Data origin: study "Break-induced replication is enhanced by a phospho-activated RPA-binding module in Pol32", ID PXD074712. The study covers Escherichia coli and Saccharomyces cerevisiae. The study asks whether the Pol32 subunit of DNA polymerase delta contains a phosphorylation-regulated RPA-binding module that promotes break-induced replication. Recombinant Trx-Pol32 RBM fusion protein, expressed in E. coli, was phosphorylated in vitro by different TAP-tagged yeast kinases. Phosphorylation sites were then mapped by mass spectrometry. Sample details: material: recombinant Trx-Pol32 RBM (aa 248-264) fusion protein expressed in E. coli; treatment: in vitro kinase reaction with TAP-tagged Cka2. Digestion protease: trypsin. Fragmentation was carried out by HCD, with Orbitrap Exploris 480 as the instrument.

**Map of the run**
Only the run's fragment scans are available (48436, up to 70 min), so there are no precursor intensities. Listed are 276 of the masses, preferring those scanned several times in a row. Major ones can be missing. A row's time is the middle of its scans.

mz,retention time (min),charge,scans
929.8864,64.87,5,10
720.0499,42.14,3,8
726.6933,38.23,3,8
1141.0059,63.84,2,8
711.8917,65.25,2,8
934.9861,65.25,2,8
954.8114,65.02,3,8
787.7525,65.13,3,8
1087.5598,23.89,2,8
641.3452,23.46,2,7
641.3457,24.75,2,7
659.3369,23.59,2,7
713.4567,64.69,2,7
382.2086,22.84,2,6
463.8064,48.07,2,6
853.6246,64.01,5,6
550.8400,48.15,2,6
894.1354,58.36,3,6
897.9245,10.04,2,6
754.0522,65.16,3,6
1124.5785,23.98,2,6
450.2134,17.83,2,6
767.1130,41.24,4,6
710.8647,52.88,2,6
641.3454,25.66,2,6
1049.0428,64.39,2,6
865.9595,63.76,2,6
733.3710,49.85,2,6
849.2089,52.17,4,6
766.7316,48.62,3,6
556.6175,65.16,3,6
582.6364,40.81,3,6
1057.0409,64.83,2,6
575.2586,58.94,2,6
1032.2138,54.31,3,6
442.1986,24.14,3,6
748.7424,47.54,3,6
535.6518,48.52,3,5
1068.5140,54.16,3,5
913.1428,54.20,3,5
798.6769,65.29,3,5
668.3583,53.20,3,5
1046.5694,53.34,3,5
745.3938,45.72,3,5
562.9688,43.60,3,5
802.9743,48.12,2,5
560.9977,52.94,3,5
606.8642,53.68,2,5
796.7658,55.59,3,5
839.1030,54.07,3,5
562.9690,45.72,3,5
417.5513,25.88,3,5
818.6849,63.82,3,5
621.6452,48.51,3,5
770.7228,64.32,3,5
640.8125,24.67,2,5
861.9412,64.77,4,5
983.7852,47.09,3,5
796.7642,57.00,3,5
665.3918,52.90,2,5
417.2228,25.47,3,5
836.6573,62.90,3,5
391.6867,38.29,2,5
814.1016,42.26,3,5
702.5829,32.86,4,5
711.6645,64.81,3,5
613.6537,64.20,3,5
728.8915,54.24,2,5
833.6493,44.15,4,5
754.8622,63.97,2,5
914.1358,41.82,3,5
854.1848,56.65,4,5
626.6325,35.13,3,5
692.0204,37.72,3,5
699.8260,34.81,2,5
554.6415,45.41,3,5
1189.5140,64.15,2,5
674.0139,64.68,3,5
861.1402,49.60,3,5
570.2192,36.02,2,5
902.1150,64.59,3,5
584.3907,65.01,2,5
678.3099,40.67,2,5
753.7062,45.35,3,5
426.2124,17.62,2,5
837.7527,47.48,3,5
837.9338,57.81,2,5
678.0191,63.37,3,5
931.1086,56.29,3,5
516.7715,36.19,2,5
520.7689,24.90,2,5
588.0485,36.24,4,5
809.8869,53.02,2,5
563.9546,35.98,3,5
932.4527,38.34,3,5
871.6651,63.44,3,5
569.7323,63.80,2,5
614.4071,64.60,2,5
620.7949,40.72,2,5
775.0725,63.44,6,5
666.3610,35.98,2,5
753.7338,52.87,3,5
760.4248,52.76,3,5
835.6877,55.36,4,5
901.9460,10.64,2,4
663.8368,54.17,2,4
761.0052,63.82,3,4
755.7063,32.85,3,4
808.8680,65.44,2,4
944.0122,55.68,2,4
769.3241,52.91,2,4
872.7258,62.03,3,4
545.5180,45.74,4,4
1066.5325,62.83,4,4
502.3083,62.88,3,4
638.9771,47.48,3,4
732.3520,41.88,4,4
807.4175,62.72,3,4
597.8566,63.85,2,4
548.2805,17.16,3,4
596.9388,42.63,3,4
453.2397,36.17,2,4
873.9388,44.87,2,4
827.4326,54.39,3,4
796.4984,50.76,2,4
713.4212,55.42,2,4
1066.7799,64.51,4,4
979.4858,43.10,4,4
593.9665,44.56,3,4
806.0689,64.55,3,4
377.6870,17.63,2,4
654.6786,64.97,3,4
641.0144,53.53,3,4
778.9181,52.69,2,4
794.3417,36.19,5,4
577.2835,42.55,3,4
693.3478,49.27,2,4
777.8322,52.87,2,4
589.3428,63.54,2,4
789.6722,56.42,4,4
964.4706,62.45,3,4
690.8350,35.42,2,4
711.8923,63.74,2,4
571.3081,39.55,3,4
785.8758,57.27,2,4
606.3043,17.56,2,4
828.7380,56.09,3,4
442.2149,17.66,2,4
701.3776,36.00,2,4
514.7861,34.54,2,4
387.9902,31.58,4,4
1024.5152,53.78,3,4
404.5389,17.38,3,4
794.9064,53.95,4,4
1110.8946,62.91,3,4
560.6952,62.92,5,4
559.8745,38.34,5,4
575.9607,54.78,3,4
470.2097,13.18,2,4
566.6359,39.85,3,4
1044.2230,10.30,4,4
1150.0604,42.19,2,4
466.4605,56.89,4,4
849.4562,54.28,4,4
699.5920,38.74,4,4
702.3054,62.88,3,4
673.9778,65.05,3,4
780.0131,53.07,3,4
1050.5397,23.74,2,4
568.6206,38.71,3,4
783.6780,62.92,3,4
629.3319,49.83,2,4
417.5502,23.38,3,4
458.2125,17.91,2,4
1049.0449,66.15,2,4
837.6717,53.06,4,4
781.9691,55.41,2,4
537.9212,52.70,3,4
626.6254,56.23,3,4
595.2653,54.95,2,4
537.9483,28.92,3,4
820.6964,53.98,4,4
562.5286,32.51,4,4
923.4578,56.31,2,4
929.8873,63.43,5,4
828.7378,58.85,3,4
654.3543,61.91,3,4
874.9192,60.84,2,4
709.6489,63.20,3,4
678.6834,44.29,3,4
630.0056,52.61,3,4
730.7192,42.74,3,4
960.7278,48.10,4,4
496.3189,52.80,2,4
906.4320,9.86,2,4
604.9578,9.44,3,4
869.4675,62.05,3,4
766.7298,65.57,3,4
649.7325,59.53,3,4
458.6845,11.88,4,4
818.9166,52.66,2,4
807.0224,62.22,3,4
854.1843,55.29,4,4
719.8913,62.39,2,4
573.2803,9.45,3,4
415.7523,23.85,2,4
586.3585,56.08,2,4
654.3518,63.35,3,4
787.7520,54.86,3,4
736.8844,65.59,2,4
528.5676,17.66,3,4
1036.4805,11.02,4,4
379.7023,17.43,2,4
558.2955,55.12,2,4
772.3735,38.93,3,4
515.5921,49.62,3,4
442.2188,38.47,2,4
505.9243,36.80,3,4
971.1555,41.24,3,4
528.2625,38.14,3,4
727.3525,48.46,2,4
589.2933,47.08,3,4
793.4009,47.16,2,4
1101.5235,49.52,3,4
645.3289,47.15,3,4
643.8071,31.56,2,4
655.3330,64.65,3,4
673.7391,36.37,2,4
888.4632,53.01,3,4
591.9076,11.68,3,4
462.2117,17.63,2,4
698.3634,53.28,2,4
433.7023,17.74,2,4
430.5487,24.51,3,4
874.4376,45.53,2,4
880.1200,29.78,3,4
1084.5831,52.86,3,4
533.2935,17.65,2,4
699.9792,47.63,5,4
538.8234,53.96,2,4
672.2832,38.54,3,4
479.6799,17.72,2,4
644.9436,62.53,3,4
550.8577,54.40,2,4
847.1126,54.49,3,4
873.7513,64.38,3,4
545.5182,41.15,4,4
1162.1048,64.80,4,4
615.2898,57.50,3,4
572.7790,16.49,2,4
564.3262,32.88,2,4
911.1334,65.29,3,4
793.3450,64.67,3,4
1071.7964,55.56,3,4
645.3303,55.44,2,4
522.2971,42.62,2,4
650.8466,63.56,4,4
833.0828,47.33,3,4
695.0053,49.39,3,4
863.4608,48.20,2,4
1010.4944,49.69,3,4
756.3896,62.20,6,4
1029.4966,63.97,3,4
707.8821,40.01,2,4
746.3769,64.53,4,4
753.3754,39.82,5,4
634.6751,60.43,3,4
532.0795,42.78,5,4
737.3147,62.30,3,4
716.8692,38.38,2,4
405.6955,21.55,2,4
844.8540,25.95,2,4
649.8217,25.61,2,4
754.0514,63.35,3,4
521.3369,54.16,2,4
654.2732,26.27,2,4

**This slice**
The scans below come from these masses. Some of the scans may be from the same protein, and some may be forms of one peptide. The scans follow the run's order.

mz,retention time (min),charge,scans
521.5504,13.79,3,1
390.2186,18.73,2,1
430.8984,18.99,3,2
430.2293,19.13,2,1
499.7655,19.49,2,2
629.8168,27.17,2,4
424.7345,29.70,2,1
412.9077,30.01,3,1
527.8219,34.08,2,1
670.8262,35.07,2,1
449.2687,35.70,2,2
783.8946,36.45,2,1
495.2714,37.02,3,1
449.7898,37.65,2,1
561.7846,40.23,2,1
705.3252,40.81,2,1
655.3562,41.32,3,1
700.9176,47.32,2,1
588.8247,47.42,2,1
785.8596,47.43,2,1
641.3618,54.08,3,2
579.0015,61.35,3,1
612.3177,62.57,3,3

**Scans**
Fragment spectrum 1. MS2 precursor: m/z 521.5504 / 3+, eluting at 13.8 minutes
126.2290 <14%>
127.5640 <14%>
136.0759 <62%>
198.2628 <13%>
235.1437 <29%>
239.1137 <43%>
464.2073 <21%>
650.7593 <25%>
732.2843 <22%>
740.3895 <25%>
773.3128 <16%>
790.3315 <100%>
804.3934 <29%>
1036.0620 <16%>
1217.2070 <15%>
Sequence: VYEDEHPNDDSSR 0.90
From: LPS-assembly protein LptD (lptD, Q8XA13)
Annotation: 136.0759 (Imm-Y), 235.1437 (a2), 464.2073 (y4), 650.7593 (y11++), 732.2843 (y12++), 773.3128 (b6), 790.3315 (y7)

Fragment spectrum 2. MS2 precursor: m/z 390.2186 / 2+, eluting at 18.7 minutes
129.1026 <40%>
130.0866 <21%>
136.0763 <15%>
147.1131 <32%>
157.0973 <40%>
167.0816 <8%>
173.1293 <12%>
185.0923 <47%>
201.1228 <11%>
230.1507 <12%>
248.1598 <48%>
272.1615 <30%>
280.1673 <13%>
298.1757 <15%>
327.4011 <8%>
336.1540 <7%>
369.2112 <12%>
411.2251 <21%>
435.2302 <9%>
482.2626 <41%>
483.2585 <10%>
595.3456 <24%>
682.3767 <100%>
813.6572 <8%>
Sequence: PSIAYTK 0.99
From: Outer membrane porin F (ompF, P02931)
Annotation: 129.1026 (y1-H2O), 130.0866 (y1-NH3), 136.0763 (Imm-Y), 147.1131 (y1), 157.0973 (a2), 167.0816 (b2-H2O), 173.1293 (int SI-CO), 185.0923 (b2), 201.1228 (int SI), 230.1507 (y2-H2O), 248.1598 (y2), 272.1615 (int SIA), 280.1673 (b3-H2O), 298.1757 (b3), 336.1540 (int AYT), 369.2112 (b4), 411.2251 (y3), 482.2626 (y4), 595.3456 (y5), 682.3767 (y6)

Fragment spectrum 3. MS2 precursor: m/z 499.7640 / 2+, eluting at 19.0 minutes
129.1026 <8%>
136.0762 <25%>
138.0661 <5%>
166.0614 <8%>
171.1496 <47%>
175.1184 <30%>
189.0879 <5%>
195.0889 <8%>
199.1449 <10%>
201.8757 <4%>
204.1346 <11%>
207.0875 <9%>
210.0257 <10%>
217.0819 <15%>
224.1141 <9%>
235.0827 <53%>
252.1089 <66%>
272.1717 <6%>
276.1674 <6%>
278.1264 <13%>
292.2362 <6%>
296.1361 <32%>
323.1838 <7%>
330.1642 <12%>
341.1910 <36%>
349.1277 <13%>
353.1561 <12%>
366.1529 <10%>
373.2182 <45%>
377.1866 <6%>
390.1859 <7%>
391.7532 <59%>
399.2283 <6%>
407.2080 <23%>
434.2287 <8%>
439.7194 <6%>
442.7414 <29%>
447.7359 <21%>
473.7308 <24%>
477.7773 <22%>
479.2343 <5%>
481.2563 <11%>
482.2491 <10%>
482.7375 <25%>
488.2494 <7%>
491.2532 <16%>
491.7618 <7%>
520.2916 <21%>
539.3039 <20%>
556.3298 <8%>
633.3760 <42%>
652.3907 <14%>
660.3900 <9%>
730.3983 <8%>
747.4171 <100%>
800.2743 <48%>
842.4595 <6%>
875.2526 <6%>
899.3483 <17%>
Sequence: NHNLIMTR 0.99
From: Bifunctional chorismate mutase/prephenate dehydratase (pheA, P0A9J9)
Annotation: 175.1184 (y1), 224.1141 (a2), 235.0827 (b2-NH3), 252.1089 (b2), 276.1674 (y2), 349.1277 (b3-NH3), 366.1529 (b3), 390.1859 (y3-NH3), 407.2080 (y3), 434.2287 (y7-NH3++), 442.7414 (y7++), 479.2343 (b4), 491.2532 (prec-NH3++), 520.2916 (y4), 633.3760 (y5), 730.3983 (y6-NH3), 747.4171 (y6)

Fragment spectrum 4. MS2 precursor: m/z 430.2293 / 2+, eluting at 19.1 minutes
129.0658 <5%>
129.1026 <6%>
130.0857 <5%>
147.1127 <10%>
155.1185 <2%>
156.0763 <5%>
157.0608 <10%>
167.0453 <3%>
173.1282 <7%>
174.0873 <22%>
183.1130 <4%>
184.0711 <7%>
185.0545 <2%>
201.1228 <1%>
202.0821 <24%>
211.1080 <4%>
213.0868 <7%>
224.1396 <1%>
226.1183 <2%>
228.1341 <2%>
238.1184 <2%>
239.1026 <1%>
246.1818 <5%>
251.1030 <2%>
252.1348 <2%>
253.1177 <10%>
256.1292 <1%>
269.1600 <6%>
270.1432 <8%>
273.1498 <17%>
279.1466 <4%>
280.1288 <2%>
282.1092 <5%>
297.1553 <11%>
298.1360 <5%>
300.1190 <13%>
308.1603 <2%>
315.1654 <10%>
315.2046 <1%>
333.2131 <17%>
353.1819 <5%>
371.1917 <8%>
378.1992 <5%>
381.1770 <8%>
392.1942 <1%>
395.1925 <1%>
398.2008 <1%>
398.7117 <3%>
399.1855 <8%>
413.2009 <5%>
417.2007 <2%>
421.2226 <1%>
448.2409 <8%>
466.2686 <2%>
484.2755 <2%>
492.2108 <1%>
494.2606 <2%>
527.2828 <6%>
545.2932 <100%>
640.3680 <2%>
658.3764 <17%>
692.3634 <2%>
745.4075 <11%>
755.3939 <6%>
Sequence: NSLPDSVK 0.99
From: Eukaryotic translation initiation factor 6 (TIF6, Q12522, Saccharomyces cerevisiae)
Annotation: 129.1026 (y1-H2O), 130.0857 (y1-NH3), 147.1127 (y1), 173.1282 (int SL-CO), 174.0873 (a2), 183.1130 (int SL-H2O), 184.0711 (b2-H2O), 185.0545 (b2-NH3), 201.1228 (int SL), 202.0821 (b2), 213.0868 (int PD), 246.1818 (y2), 273.1498 (y5++), 282.1092 (int PDS-H2O), 297.1553 (b3-H2O), 298.1360 (b3-NH3), 300.1190 (int PDS), 315.1654 (b3), 315.2046 (y3-H2O), 333.2131 (y3), 395.1925 (b4-NH3), 399.1855 (int PDSV), 413.2009 (int SLPD), 421.2226 (prec-H2O++), 448.2409 (y4), 527.2828 (y5-H2O), 545.2932 (y5), 640.3680 (y6-H2O), 658.3764 (y6), 745.4075 (y7)

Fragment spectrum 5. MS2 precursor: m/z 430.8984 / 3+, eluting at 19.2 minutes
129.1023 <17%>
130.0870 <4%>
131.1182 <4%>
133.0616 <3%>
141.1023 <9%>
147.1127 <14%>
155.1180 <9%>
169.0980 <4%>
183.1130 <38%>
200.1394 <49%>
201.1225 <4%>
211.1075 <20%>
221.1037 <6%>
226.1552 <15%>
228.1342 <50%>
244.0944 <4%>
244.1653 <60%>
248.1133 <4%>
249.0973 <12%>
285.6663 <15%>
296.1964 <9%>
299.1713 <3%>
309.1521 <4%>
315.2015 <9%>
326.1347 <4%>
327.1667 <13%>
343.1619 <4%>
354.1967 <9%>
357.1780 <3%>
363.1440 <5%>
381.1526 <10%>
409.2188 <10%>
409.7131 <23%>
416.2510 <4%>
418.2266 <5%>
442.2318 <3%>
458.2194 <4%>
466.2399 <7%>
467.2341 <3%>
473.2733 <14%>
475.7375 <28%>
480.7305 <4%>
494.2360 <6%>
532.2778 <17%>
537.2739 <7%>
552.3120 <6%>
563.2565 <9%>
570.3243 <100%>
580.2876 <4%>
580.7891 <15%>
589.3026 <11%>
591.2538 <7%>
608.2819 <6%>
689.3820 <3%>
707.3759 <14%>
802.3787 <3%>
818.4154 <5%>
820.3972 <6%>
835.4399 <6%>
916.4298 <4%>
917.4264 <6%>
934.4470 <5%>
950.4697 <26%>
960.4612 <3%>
Sequence: LNIDQHPGTAPK 0.75
Annotation: 129.1023 (y1-H2O), 130.0870 (y1-NH3), 141.1023 (int AP-CO), 147.1127 (y1), 169.0980 (int AP), 200.1394 (a2), 211.1075 (b2-NH3), 226.1552 (y2-H2O), 228.1342 (b2), 244.0944 (int DQ), 244.1653 (y2), 285.6663 (y6++), 315.2015 (y3), 327.1667 (int PGTA), 343.1619 (int NID), 354.1967 (y7++), 357.1780 (int IDQ), 381.1526 (int DQH), 409.2188 (y8-H2O++), 409.7131 (b7++), 416.2510 (y4), 418.2266 (y8++), 473.2733 (y5), 475.7375 (y9++), 494.2360 (int IDQH), 532.2778 (y10++), 552.3120 (y6-H2O), 570.3243 (y6), 580.7891 (y11-NH3++), 589.3026 (y11++), 707.3759 (y7), 818.4154 (b7), 835.4399 (y8), 950.4697 (y9)

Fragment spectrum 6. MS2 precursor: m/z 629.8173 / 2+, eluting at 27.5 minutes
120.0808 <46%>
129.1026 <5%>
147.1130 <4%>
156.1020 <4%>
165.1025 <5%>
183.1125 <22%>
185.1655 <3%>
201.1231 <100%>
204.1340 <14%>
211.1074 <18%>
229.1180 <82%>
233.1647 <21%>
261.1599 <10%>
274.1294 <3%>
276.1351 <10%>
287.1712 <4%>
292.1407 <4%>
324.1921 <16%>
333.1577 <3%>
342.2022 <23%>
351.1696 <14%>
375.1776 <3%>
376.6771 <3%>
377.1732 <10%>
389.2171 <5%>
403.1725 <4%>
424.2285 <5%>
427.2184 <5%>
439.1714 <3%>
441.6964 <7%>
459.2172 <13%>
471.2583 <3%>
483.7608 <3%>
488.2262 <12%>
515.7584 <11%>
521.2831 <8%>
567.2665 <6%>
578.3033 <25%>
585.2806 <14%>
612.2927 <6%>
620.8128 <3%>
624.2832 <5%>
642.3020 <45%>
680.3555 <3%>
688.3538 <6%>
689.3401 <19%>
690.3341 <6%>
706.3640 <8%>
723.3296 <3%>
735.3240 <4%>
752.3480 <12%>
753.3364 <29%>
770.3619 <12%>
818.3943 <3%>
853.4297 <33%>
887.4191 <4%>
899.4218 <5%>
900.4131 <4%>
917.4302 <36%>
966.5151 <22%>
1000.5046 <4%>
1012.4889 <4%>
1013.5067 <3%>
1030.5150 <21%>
Sequence: no reliable match

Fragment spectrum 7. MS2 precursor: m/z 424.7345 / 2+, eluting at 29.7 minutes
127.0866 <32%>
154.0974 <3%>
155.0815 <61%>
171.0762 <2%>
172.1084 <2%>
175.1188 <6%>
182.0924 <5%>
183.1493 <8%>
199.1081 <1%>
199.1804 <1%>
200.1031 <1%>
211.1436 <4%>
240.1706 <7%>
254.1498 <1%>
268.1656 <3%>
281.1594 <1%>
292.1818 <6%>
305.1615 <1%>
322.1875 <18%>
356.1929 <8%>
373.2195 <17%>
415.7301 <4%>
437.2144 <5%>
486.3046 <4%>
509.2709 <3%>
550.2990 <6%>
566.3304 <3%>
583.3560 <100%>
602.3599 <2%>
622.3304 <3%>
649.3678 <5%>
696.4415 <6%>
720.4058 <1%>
Sequence: QAVLDFR 0.99
From: Uncharacterized HTH-type transcriptional regulator YeiE (yeiE, P0ACR6)
Annotation: 172.1084 (a2), 175.1188 (y1), 182.0924 (b2-H2O), 200.1031 (b2), 281.1594 (b3-H2O), 305.1615 (y2-NH3), 322.1875 (y2), 415.7301 (prec-H2O++), 437.2144 (y3), 509.2709 (b5-H2O), 550.2990 (y4), 649.3678 (y5), 720.4058 (y6)

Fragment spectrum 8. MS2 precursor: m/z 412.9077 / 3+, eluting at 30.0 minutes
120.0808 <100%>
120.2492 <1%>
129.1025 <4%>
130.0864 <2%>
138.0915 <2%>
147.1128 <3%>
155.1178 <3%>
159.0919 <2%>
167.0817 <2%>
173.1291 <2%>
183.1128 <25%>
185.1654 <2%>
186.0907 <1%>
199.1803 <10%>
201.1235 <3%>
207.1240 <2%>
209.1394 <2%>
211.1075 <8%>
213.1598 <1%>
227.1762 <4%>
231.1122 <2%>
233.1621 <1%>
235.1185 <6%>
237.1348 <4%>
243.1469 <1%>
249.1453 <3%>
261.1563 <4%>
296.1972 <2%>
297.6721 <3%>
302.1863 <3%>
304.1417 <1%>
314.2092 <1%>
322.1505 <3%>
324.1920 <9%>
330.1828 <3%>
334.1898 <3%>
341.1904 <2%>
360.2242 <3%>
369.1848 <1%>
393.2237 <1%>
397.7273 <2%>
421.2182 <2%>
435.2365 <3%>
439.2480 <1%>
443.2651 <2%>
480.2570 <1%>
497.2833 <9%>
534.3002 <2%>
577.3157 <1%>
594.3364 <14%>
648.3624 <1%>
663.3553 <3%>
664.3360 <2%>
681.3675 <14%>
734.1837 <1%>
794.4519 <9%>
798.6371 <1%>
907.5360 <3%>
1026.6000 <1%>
Sequence: FT[-18.0106]VLISPHVNK 0.85
From: Small ribosomal subunit protein uS10 (rpsJ, P0A7R7)
Annotation: 120.0808 (Imm-F), 129.1025 (y1-H2O), 130.0864 (y1-NH3), 147.1128 (y1), 155.1178 (int T[-18.0106]V-CO), 173.1291 (int IS-CO), 183.1128 (int T[-18.0106]V), 185.1654 (int VL-CO), 199.1803 (int LI-CO), 201.1235 (int IS), 207.1240 (int PH-CO), 209.1394 (int HV-CO), 213.1598 (int VL), 227.1762 (int LI), 231.1122 (b2), 235.1185 (int PH), 237.1348 (int HV), 243.1469 (y2-H2O), 249.1453 (y4++), 261.1563 (y2), 296.1972 (int T[-18.0106]VL), 297.6721 (y5++), 302.1863 (a3), 304.1417 (int SPH-H2O), 314.2092 (int LIS), 322.1505 (int SPH), 330.1828 (b3), 334.1898 (int PHV), 341.1904 (y6++), 360.2242 (y3), 397.7273 (y7++), 421.2182 (int SPHV), 435.2365 (int ISPH), 439.2480 (b8++), 443.2651 (b4), 480.2570 (y4-NH3), 497.2833 (y4), 594.3364 (y5), 663.3553 (y6-H2O), 664.3360 (y6-NH3), 681.3675 (y6), 794.4519 (y7), 907.5360 (y8)

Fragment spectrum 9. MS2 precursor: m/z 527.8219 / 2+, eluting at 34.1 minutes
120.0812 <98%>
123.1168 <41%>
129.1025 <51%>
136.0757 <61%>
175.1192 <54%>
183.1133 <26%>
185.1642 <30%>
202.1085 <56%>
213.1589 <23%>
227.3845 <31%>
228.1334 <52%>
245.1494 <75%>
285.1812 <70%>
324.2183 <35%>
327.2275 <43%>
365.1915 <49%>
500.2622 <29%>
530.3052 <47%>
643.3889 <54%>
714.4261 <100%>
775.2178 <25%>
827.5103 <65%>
Sequence: AGVLALNIQR 0.99
From: Probable L,D-transpeptidase YcbB (ycbB, P22525)
Annotation: 175.1192 (y1), 228.1334 (b3), 530.3052 (y4), 643.3889 (y5), 714.4261 (y6), 827.5103 (y7)

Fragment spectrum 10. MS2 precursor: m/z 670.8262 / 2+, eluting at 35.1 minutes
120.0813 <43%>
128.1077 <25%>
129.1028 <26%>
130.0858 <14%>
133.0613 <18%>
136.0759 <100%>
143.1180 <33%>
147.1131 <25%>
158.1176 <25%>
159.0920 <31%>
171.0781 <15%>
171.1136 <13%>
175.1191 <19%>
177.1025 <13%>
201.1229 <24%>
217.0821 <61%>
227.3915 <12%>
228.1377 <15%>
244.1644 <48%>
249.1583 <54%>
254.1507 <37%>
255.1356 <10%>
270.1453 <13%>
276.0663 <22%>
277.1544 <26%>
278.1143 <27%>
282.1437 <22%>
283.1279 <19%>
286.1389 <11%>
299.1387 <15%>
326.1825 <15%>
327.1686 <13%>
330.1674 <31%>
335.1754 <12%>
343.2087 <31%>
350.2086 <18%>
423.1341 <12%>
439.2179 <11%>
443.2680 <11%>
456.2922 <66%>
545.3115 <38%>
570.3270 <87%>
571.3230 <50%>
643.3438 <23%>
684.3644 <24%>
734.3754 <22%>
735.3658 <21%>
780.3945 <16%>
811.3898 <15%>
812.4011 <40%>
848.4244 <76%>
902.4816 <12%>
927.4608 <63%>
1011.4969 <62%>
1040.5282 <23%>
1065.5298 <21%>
Sequence: TDIYNYDLPAR 0.99
From: Probable L,D-transpeptidase YcbB (ycbB, P22525)
Annotation: 136.0759 (Imm-Y), 175.1191 (y1), 217.0821 (b2), 277.1544 (y5-H2O++), 326.1825 (y3-NH3), 330.1674 (b3), 343.2087 (y3), 456.2922 (y4), 571.3230 (y5), 734.3754 (y6), 848.4244 (y7), 1011.4969 (y8)

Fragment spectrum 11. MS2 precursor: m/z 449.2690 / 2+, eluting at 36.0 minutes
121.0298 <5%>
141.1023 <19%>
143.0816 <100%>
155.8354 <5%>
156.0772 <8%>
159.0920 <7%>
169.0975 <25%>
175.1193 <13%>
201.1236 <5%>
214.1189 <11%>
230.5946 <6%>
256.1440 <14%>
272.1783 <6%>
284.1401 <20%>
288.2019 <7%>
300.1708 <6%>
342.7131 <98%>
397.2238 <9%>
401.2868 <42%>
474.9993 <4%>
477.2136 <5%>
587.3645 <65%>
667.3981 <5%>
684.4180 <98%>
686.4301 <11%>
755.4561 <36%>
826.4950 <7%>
Sequence: AAAPWILR 0.99
From: Uncharacterized HTH-type transcriptional regulator YeiE (yeiE, P0ACR6)
Annotation: 141.1023 (int AP-CO), 143.0816 (b2), 159.0920 (Imm-W), 169.0975 (int AP), 175.1193 (y1), 214.1189 (b3), 256.1440 (int PW-CO), 272.1783 (int WI-CO), 284.1401 (int PW), 288.2019 (y2), 300.1708 (int WI), 342.7131 (y5++), 397.2238 (int PWI), 401.2868 (y3), 587.3645 (y4), 667.3981 (y5-NH3), 684.4180 (y5), 755.4561 (y6), 826.4950 (y7)

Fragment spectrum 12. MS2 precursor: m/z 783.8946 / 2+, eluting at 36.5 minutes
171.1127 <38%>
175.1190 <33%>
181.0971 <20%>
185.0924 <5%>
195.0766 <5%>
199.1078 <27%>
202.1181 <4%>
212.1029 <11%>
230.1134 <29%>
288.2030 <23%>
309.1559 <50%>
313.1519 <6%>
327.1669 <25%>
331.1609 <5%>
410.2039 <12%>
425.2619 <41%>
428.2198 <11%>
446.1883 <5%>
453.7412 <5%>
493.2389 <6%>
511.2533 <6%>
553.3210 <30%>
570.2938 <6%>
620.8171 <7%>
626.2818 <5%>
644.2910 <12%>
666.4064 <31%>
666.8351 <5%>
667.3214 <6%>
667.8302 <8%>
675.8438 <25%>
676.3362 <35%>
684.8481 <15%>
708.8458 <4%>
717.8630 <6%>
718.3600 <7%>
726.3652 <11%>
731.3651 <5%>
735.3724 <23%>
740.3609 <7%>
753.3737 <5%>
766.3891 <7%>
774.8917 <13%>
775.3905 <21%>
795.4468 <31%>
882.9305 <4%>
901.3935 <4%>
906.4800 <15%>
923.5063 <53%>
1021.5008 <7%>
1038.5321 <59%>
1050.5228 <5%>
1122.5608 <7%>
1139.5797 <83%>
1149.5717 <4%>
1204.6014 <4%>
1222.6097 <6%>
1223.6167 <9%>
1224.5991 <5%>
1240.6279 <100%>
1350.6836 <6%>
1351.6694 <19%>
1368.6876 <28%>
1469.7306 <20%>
Sequence: PTQTTDQELQHLR 0.99
From: Eukaryotic translation initiation factor 6 (TIF6, Q12522, Saccharomyces cerevisiae)
Annotation: 171.1127 (a2), 175.1190 (y1), 181.0971 (b2-H2O), 199.1078 (b2), 202.1181 (int TQ-CO), 212.1029 (int TQ-H2O), 230.1134 (int TQ), 288.2030 (y2), 309.1559 (b3-H2O), 313.1519 (int TQT-H2O), 327.1669 (b3), 331.1609 (int TQT), 410.2039 (b4-H2O), 425.2619 (y3), 446.1883 (int QTTD), 453.7412 (y7-NH3++), 511.2533 (b5-H2O), 553.3210 (y4), 570.2938 (y9++), 620.8171 (y10++), 626.2818 (b6-H2O), 644.2910 (b6), 666.4064 (y5), 675.8438 (y11-H2O++), 676.3362 (y11-NH3++), 684.8481 (y11++), 726.3652 (y12-H2O++), 735.3724 (y12++), 774.8917 (prec-H2O++), 775.3905 (prec-NH3++), 795.4468 (y6), 901.3935 (b8), 906.4800 (y7-NH3), 923.5063 (y7), 1021.5008 (y8-NH3), 1038.5321 (y8), 1122.5608 (y9-NH3), 1139.5797 (y9), 1222.6097 (y10-H2O), 1240.6279 (y10), 1350.6836 (y11-H2O), 1351.6694 (y11-NH3), 1368.6876 (y11), 1469.7306 (y12)

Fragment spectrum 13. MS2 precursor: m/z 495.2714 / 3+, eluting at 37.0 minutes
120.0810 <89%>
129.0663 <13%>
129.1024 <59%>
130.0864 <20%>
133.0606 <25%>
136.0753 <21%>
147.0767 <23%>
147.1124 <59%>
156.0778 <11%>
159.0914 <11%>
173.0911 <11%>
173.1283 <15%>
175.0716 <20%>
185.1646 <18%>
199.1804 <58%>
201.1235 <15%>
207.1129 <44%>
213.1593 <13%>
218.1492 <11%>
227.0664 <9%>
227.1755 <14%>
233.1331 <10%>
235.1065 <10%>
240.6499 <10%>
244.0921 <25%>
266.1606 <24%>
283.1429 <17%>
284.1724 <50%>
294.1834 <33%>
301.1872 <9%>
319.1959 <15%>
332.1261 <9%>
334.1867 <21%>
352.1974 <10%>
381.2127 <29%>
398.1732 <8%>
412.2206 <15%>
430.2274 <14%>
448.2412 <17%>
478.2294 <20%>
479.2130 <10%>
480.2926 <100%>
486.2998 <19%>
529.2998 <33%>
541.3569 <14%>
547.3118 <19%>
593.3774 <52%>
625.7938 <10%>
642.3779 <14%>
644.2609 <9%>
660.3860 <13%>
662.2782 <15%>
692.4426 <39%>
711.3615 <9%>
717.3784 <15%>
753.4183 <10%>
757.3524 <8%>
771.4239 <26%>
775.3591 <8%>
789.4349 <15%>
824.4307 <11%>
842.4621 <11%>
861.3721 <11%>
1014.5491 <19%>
Sequence: LIDQATAE[-18.0106]IVETAK 0.35; LIDQATAEIVE[-18.0106]TAK 0.30; LIDQATAEIVET[-18.0106]AK 0.10; LIDQAT[-18.0106]AEIVETAK 0.10
Positional isomers that this scan does not fully resolve.
From: Small ribosomal subunit protein uS10 (rpsJ, P0A7R7)
Annotation, assuming the first: 129.1024 (y1-H2O), 130.0864 (y1-NH3), 147.1124 (y1), 199.1804 (a2), 201.1235 (y2-NH3), 218.1492 (y2), 227.1755 (b2), 301.1872 (y3-H2O), 319.1959 (y3), 430.2274 (y4-H2O), 448.2412 (y4), 529.2998 (y5-H2O), 547.3118 (y5), 642.3779 (y6-H2O), 660.3860 (y6), 753.4183 (y7-H2O), 771.4239 (y7), 824.4307 (b8), 842.4621 (y8), 1014.5491 (y10)

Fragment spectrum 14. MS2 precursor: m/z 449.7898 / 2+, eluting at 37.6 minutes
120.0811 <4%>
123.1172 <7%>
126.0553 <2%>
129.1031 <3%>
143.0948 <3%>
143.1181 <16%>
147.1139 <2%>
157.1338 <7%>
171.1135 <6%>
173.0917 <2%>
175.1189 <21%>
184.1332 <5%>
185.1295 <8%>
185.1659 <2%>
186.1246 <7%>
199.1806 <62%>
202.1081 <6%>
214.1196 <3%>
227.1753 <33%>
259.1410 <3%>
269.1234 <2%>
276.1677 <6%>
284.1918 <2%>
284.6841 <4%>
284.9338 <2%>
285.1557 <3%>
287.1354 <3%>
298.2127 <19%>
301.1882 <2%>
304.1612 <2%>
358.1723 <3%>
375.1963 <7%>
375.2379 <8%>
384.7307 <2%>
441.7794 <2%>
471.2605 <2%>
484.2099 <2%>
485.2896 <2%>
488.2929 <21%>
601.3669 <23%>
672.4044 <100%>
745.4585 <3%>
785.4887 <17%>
Sequence: LLALLAER 0.99
From: Bifunctional chorismate mutase/prephenate dehydratase (pheA, P0A9J9)
Annotation: 157.1338 (int LA-CO), 175.1189 (y1), 185.1295 (int LA), 199.1806 (a2), 227.1753 (b2), 287.1354 (y2-NH3), 298.2127 (b3), 301.1882 (y5++), 304.1612 (y2), 358.1723 (y3-NH3), 375.1963 (y3), 384.7307 (y7-NH3++), 471.2605 (y4-NH3), 601.3669 (y5), 672.4044 (y6), 785.4887 (y7)

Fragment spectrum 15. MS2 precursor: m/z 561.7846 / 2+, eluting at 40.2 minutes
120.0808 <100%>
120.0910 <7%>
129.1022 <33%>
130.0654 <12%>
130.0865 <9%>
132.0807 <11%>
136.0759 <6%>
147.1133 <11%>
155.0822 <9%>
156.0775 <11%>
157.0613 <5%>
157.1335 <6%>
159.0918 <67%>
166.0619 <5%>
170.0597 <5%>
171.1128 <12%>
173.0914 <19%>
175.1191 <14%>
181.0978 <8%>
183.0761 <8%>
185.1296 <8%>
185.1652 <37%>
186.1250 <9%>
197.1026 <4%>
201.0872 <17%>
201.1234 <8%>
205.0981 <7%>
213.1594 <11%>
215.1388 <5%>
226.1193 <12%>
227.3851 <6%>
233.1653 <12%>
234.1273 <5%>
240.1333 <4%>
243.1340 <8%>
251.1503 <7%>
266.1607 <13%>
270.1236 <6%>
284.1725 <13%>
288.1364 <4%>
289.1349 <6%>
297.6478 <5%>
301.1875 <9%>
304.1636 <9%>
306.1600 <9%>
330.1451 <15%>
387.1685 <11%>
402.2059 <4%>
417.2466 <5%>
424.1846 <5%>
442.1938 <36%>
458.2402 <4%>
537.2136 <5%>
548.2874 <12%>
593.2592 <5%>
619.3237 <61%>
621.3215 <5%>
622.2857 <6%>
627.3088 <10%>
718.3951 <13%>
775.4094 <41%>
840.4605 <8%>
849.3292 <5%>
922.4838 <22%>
Sequence: EAFGVAMLER 0.99
From: HTH-type transcriptional repressor NemR (nemR, P67430)
Annotation: 120.0808 (Imm-F), 173.0914 (a2), 175.1191 (y1), 183.0761 (b2-H2O), 201.0872 (b2), 304.1636 (y2), 330.1451 (b3-H2O), 387.1685 (b4-H2O), 417.2466 (y3), 548.2874 (y4), 619.3237 (y5), 718.3951 (y6), 775.4094 (y7), 922.4838 (y8)

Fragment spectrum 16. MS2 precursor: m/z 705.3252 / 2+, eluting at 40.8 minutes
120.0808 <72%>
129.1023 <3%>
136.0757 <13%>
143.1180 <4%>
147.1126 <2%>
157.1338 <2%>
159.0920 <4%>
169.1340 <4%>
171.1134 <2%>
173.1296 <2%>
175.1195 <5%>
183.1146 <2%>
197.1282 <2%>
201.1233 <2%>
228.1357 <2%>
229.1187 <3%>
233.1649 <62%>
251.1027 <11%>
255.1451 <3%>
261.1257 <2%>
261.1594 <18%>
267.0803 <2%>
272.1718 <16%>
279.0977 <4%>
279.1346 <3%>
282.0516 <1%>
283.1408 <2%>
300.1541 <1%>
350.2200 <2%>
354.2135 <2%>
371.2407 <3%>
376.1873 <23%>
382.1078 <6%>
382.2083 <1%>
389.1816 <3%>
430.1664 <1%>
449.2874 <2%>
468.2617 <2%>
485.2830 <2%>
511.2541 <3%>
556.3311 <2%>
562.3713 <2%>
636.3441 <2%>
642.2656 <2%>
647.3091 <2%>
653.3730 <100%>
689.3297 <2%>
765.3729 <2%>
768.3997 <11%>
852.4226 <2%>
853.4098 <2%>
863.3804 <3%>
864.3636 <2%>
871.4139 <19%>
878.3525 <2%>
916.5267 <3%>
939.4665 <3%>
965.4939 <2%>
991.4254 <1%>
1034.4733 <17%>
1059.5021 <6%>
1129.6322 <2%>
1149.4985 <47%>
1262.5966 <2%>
Sequence: FLDYCDPANVPR 0.90
From: Uncharacterized HTH-type transcriptional regulator YeiE (yeiE, P0ACR6)
Annotation: 120.0808 (Imm-F), 136.0757 (Imm-Y), 169.1340 (int VP-CO), 175.1195 (y1), 197.1282 (int VP), 201.1233 (int LD-CO), 229.1187 (int LD), 233.1649 (a2), 251.1027 (int DY-CO), 255.1451 (y2-NH3), 261.1594 (b2), 267.0803 (int YC), 272.1718 (y2), 279.0977 (int DY), 283.1408 (int PAN), 354.2135 (y3-NH3), 371.2407 (y3), 376.1873 (b3), 382.1078 (int DYC), 382.2083 (int PANV), 468.2617 (y4-NH3), 485.2830 (y4), 636.3441 (y6-NH3), 642.2656 (b5), 653.3730 (y6), 768.3997 (y7), 871.4139 (y8), 1034.4733 (y9), 1149.4985 (y10), 1262.5966 (y11)

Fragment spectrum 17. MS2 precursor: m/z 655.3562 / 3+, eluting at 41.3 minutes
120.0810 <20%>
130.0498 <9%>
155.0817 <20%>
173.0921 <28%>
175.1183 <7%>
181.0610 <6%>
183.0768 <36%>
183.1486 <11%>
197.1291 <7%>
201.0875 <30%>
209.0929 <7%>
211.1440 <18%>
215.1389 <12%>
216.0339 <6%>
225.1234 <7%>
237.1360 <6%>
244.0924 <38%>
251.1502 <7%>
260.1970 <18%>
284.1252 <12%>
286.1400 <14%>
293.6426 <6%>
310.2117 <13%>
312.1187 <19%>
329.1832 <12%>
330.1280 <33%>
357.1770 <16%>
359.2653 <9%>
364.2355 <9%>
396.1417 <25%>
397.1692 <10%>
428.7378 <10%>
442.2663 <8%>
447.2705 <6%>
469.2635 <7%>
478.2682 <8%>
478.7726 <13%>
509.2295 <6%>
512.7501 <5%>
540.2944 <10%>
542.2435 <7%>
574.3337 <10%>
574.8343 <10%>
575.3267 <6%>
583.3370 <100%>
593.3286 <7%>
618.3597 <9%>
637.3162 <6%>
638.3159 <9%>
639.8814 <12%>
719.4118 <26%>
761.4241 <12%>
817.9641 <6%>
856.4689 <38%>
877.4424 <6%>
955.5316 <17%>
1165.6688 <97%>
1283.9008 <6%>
Sequence: EAELGDAIPIVHTTIAGTR 0.99
From: Eukaryotic translation initiation factor 6 (TIF6, Q12522, Saccharomyces cerevisiae)
Annotation: 173.0921 (a2), 175.1183 (y1), 183.0768 (b2-H2O), 183.1486 (int IP-CO), 197.1291 (int TI-H2O), 201.0875 (b2), 211.1440 (int IP), 215.1389 (int TI), 237.1360 (int VH), 244.0924 (int GDA), 286.1400 (int LGD), 310.2117 (int PIV), 312.1187 (b3-H2O), 330.1280 (b3), 357.1770 (int LGDA), 428.7378 (y8++), 447.2705 (int PIVH), 469.2635 (y9-H2O++), 478.2682 (y9++), 574.3337 (y11-H2O++), 574.8343 (y11-NH3++), 583.3370 (y11++), 618.3597 (y6), 639.8814 (y12++), 719.4118 (y7), 761.4241 (y15++), 817.9641 (y16++), 856.4689 (y8), 955.5316 (y9), 1165.6688 (y11)

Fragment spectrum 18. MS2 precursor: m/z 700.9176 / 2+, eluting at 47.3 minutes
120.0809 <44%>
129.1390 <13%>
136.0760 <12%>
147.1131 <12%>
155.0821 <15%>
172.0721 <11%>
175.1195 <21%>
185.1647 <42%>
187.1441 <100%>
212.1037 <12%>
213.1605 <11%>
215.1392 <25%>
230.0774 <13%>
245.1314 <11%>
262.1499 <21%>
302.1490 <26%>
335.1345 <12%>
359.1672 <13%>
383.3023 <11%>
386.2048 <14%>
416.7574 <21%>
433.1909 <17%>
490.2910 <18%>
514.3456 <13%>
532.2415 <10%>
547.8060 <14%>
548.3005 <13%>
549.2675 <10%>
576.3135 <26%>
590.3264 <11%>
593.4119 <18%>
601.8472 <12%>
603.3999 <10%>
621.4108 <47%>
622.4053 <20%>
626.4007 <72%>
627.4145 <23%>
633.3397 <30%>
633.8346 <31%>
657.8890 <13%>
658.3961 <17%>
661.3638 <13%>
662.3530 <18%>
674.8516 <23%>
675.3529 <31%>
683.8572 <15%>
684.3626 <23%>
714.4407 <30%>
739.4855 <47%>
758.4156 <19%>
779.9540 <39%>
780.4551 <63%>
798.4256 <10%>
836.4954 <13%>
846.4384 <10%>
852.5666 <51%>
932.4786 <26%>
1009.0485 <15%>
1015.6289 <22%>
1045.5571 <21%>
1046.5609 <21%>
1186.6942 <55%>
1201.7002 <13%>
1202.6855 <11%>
Sequence: TIGNYILPAVIAR 0.99
From: Uncharacterized HTH-type transcriptional regulator YeiE (yeiE, P0ACR6)
Annotation: 136.0760 (Imm-Y), 175.1195 (y1), 187.1441 (a2), 215.1392 (b2), 335.1345 (int GNY), 386.2048 (b4), 532.2415 (b5-NH3), 549.2675 (b5), 626.4007 (y6), 662.3530 (b6), 739.4855 (y7), 758.4156 (b7-NH3), 852.5666 (y8), 1015.6289 (y9), 1186.6942 (y11)

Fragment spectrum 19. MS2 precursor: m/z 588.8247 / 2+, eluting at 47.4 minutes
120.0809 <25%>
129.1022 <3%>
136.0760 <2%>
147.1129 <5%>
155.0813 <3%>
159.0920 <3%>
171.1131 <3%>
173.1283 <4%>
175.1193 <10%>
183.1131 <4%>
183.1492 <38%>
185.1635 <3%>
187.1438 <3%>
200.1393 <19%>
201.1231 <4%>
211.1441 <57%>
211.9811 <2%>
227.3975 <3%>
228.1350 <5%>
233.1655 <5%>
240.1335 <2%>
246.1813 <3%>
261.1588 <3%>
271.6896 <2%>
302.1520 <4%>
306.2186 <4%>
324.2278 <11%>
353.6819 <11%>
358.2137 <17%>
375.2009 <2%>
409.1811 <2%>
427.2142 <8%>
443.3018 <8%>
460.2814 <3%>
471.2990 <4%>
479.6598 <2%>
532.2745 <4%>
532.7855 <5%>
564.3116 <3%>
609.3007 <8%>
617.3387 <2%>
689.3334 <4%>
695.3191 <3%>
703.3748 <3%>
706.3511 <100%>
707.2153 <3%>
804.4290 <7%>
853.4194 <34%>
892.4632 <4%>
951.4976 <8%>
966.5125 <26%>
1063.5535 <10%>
Sequence: LPLFPGFTER 0.99
From: Psp operon transcriptional activator (pspF, P37344)
Annotation: 120.0809 (Imm-F), 155.0813 (int PG), 175.1193 (y1), 183.1492 (a2), 211.1441 (b2), 233.1655 (int LF-CO), 261.1588 (int LF), 302.1520 (int FPG), 306.2186 (b3-H2O), 324.2278 (b3), 353.6819 (y6++), 358.2137 (int PLF), 427.2142 (y7++), 443.3018 (a4), 471.2990 (b4), 609.3007 (y5), 689.3334 (y6-NH3), 706.3511 (y6), 853.4194 (y7), 966.5125 (y8), 1063.5535 (y9)

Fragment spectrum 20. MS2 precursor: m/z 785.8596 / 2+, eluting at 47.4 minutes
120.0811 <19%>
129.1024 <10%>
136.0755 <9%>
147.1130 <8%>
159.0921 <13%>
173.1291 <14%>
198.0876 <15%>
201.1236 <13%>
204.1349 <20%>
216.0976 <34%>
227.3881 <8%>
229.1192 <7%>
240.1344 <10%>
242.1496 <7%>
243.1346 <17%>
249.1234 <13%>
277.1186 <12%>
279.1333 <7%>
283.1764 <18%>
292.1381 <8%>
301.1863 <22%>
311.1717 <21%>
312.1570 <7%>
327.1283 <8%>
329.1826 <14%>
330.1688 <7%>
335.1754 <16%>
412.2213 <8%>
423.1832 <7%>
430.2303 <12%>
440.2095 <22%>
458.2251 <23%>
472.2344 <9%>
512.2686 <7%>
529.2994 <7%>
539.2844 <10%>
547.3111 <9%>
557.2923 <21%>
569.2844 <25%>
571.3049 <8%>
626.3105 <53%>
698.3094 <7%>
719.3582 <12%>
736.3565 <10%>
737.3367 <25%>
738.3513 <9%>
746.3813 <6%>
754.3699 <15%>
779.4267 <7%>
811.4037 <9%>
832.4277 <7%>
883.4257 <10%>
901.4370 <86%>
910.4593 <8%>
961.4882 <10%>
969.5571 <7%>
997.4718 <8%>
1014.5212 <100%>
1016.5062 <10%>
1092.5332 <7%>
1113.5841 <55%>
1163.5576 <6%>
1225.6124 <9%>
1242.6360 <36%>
Sequence: FEMAMELGN[+0.9840]SEAIK 0.90
From: Uncharacterized HTH-type transcriptional regulator YeiE (yeiE, P0ACR6)
Annotation: 120.0811 (Imm-F), 129.1024 (y1-H2O), 147.1130 (y1), 249.1234 (a2), 277.1186 (b2), 472.2344 (y9-H2O++), 529.2994 (y5-H2O), 547.3111 (y5), 719.3582 (y7), 832.4277 (y8), 961.4882 (y9), 1092.5332 (y10), 1163.5576 (y11)

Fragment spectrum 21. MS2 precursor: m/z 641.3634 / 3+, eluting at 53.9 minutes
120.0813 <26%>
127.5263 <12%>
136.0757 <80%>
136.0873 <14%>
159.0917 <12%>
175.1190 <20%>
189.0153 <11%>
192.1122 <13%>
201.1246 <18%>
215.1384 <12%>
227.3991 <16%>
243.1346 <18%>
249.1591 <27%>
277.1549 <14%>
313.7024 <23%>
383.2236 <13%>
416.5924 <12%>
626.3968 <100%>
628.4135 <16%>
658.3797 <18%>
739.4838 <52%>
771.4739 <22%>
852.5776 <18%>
Compared with scan 18, the neutral mass is about 521.25 Da heavier. The peaks in common include that scan's y1, y6 and y7.
Sequence: IYASSTIGNYILPAVIAR 0.90
From: Uncharacterized HTH-type transcriptional regulator YeiE (yeiE, P0ACR6)
Annotation: 136.0757 (Imm-Y), 175.1190 (y1), 215.1384 (int TI), 249.1591 (a2), 277.1549 (b2), 313.7024 (y6++), 626.3968 (y6), 739.4838 (y7)

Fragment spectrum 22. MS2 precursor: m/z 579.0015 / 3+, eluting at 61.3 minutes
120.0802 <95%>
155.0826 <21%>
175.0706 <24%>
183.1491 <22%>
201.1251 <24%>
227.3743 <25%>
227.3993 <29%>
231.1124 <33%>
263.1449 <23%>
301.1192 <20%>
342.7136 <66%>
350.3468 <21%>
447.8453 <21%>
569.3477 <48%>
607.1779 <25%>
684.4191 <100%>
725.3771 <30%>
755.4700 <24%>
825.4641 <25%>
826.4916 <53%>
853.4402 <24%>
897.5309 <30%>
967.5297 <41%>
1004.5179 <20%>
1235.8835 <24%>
Against scan 11, the neutral mass is about 837.46 Da heavier. Recurring here: that scan's y5, y5++ and y7.
Sequence: GPVTLEQLAAAPWILR 0.90
From: Uncharacterized HTH-type transcriptional regulator YeiE (yeiE, P0ACR6)
Annotation: 155.0826 (b2), 342.7136 (y5++), 684.4191 (y5), 725.3771 (b7), 826.4916 (y7), 897.5309 (y8)

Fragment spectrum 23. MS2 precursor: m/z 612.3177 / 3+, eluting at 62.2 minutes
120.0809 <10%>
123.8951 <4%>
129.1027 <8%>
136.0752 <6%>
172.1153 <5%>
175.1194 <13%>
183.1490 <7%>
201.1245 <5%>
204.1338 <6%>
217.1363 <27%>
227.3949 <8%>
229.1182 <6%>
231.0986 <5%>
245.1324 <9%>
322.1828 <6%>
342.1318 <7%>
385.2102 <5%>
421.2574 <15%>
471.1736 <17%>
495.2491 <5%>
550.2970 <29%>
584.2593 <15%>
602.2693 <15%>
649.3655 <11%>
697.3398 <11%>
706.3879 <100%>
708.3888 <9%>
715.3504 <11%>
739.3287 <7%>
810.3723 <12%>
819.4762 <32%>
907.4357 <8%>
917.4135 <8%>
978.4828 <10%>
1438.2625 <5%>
Sequence: ETEELISDVLGVEVFR 0.99
From: Eukaryotic translation initiation factor 6 (TIF6, Q12522, Saccharomyces cerevisiae)
Annotation: 120.0809 (Imm-F), 175.1194 (y1), 201.1245 (int IS), 229.1182 (int VE), 231.0986 (b2), 322.1828 (y2), 342.1318 (b3-H2O), 385.2102 (int DVLG), 421.2574 (y3), 471.1736 (b4-H2O), 550.2970 (y4), 584.2593 (b5-H2O), 602.2693 (b5), 649.3655 (y5), 697.3398 (b6-H2O), 706.3879 (y6), 715.3504 (b6), 819.4762 (y7), 917.4135 (b8)

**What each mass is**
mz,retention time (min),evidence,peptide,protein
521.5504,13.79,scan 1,VYEDEHPNDDSSR,lptD
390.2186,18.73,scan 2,PSIAYTK,ompF
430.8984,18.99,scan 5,LNIDQHPGTAPK (uncertain),-
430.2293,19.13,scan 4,NSLPDSVK,TIF6
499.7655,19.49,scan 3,NHNLIMTR,pheA
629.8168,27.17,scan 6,unknown,-
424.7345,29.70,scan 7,QAVLDFR,yeiE
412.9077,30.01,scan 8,FT[-18.0106]VLISPHVNK,rpsJ
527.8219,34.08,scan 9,AGVLALNIQR,ycbB
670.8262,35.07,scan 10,TDIYNYDLPAR,ycbB
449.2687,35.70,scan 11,AAAPWILR,yeiE
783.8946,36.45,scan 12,PTQTTDQELQHLR,TIF6
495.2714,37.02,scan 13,LIDQATAE[-18.0106]IVETAK (site uncertain),rpsJ
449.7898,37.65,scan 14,LLALLAER,pheA
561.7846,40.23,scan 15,EAFGVAMLER,nemR
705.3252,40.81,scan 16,FLDYCDPANVPR,yeiE
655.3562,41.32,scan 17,EAELGDAIPIVHTTIAGTR,TIF6
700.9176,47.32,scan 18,TIGNYILPAVIAR,yeiE
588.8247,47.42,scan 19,LPLFPGFTER,pspF
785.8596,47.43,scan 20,FEMAMELGN[+0.9840]SEAIK,yeiE
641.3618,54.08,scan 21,IYASSTIGNYILPAVIAR,yeiE
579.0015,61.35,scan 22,GPVTLEQLAAAPWILR,yeiE
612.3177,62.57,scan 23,ETEELISDVLGVEVFR,TIF6

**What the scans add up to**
- Scans 3 and 14: 2 peptides of Bifunctional chorismate mutase/prephenate dehydratase (pheA, P0A9J9). These scans cover residues 21-28 and 320-327 of its 386 residues.
- Scans 4, 12, 17 and 23: 4 peptides of Eukaryotic translation initiation factor 6 (TIF6, Q12522, Saccharomyces cerevisiae). These scans cover residues 39-57, 73-93 and 124-139 of its 245 residues.
- Scans 7, 11, 16, 18, 20, 21 and 22: 7 peptides of Uncharacterized HTH-type transcriptional regulator YeiE (yeiE, P0ACR6). These scans cover residues 93-110, 132-138, 176-191, 212-225 and 282-293 of its 293 residues.
- Scans 8 and 13: 2 peptides of Small ribosomal subunit protein uS10 (rpsJ, P0A7R7). These scans cover residues 17-30 and 49-59 of its 103 residues.
- Scans 9 and 10: 2 peptides of Probable L,D-transpeptidase YcbB (ycbB, P22525). These scans cover residues 356-365 and 591-601 of its 615 residues.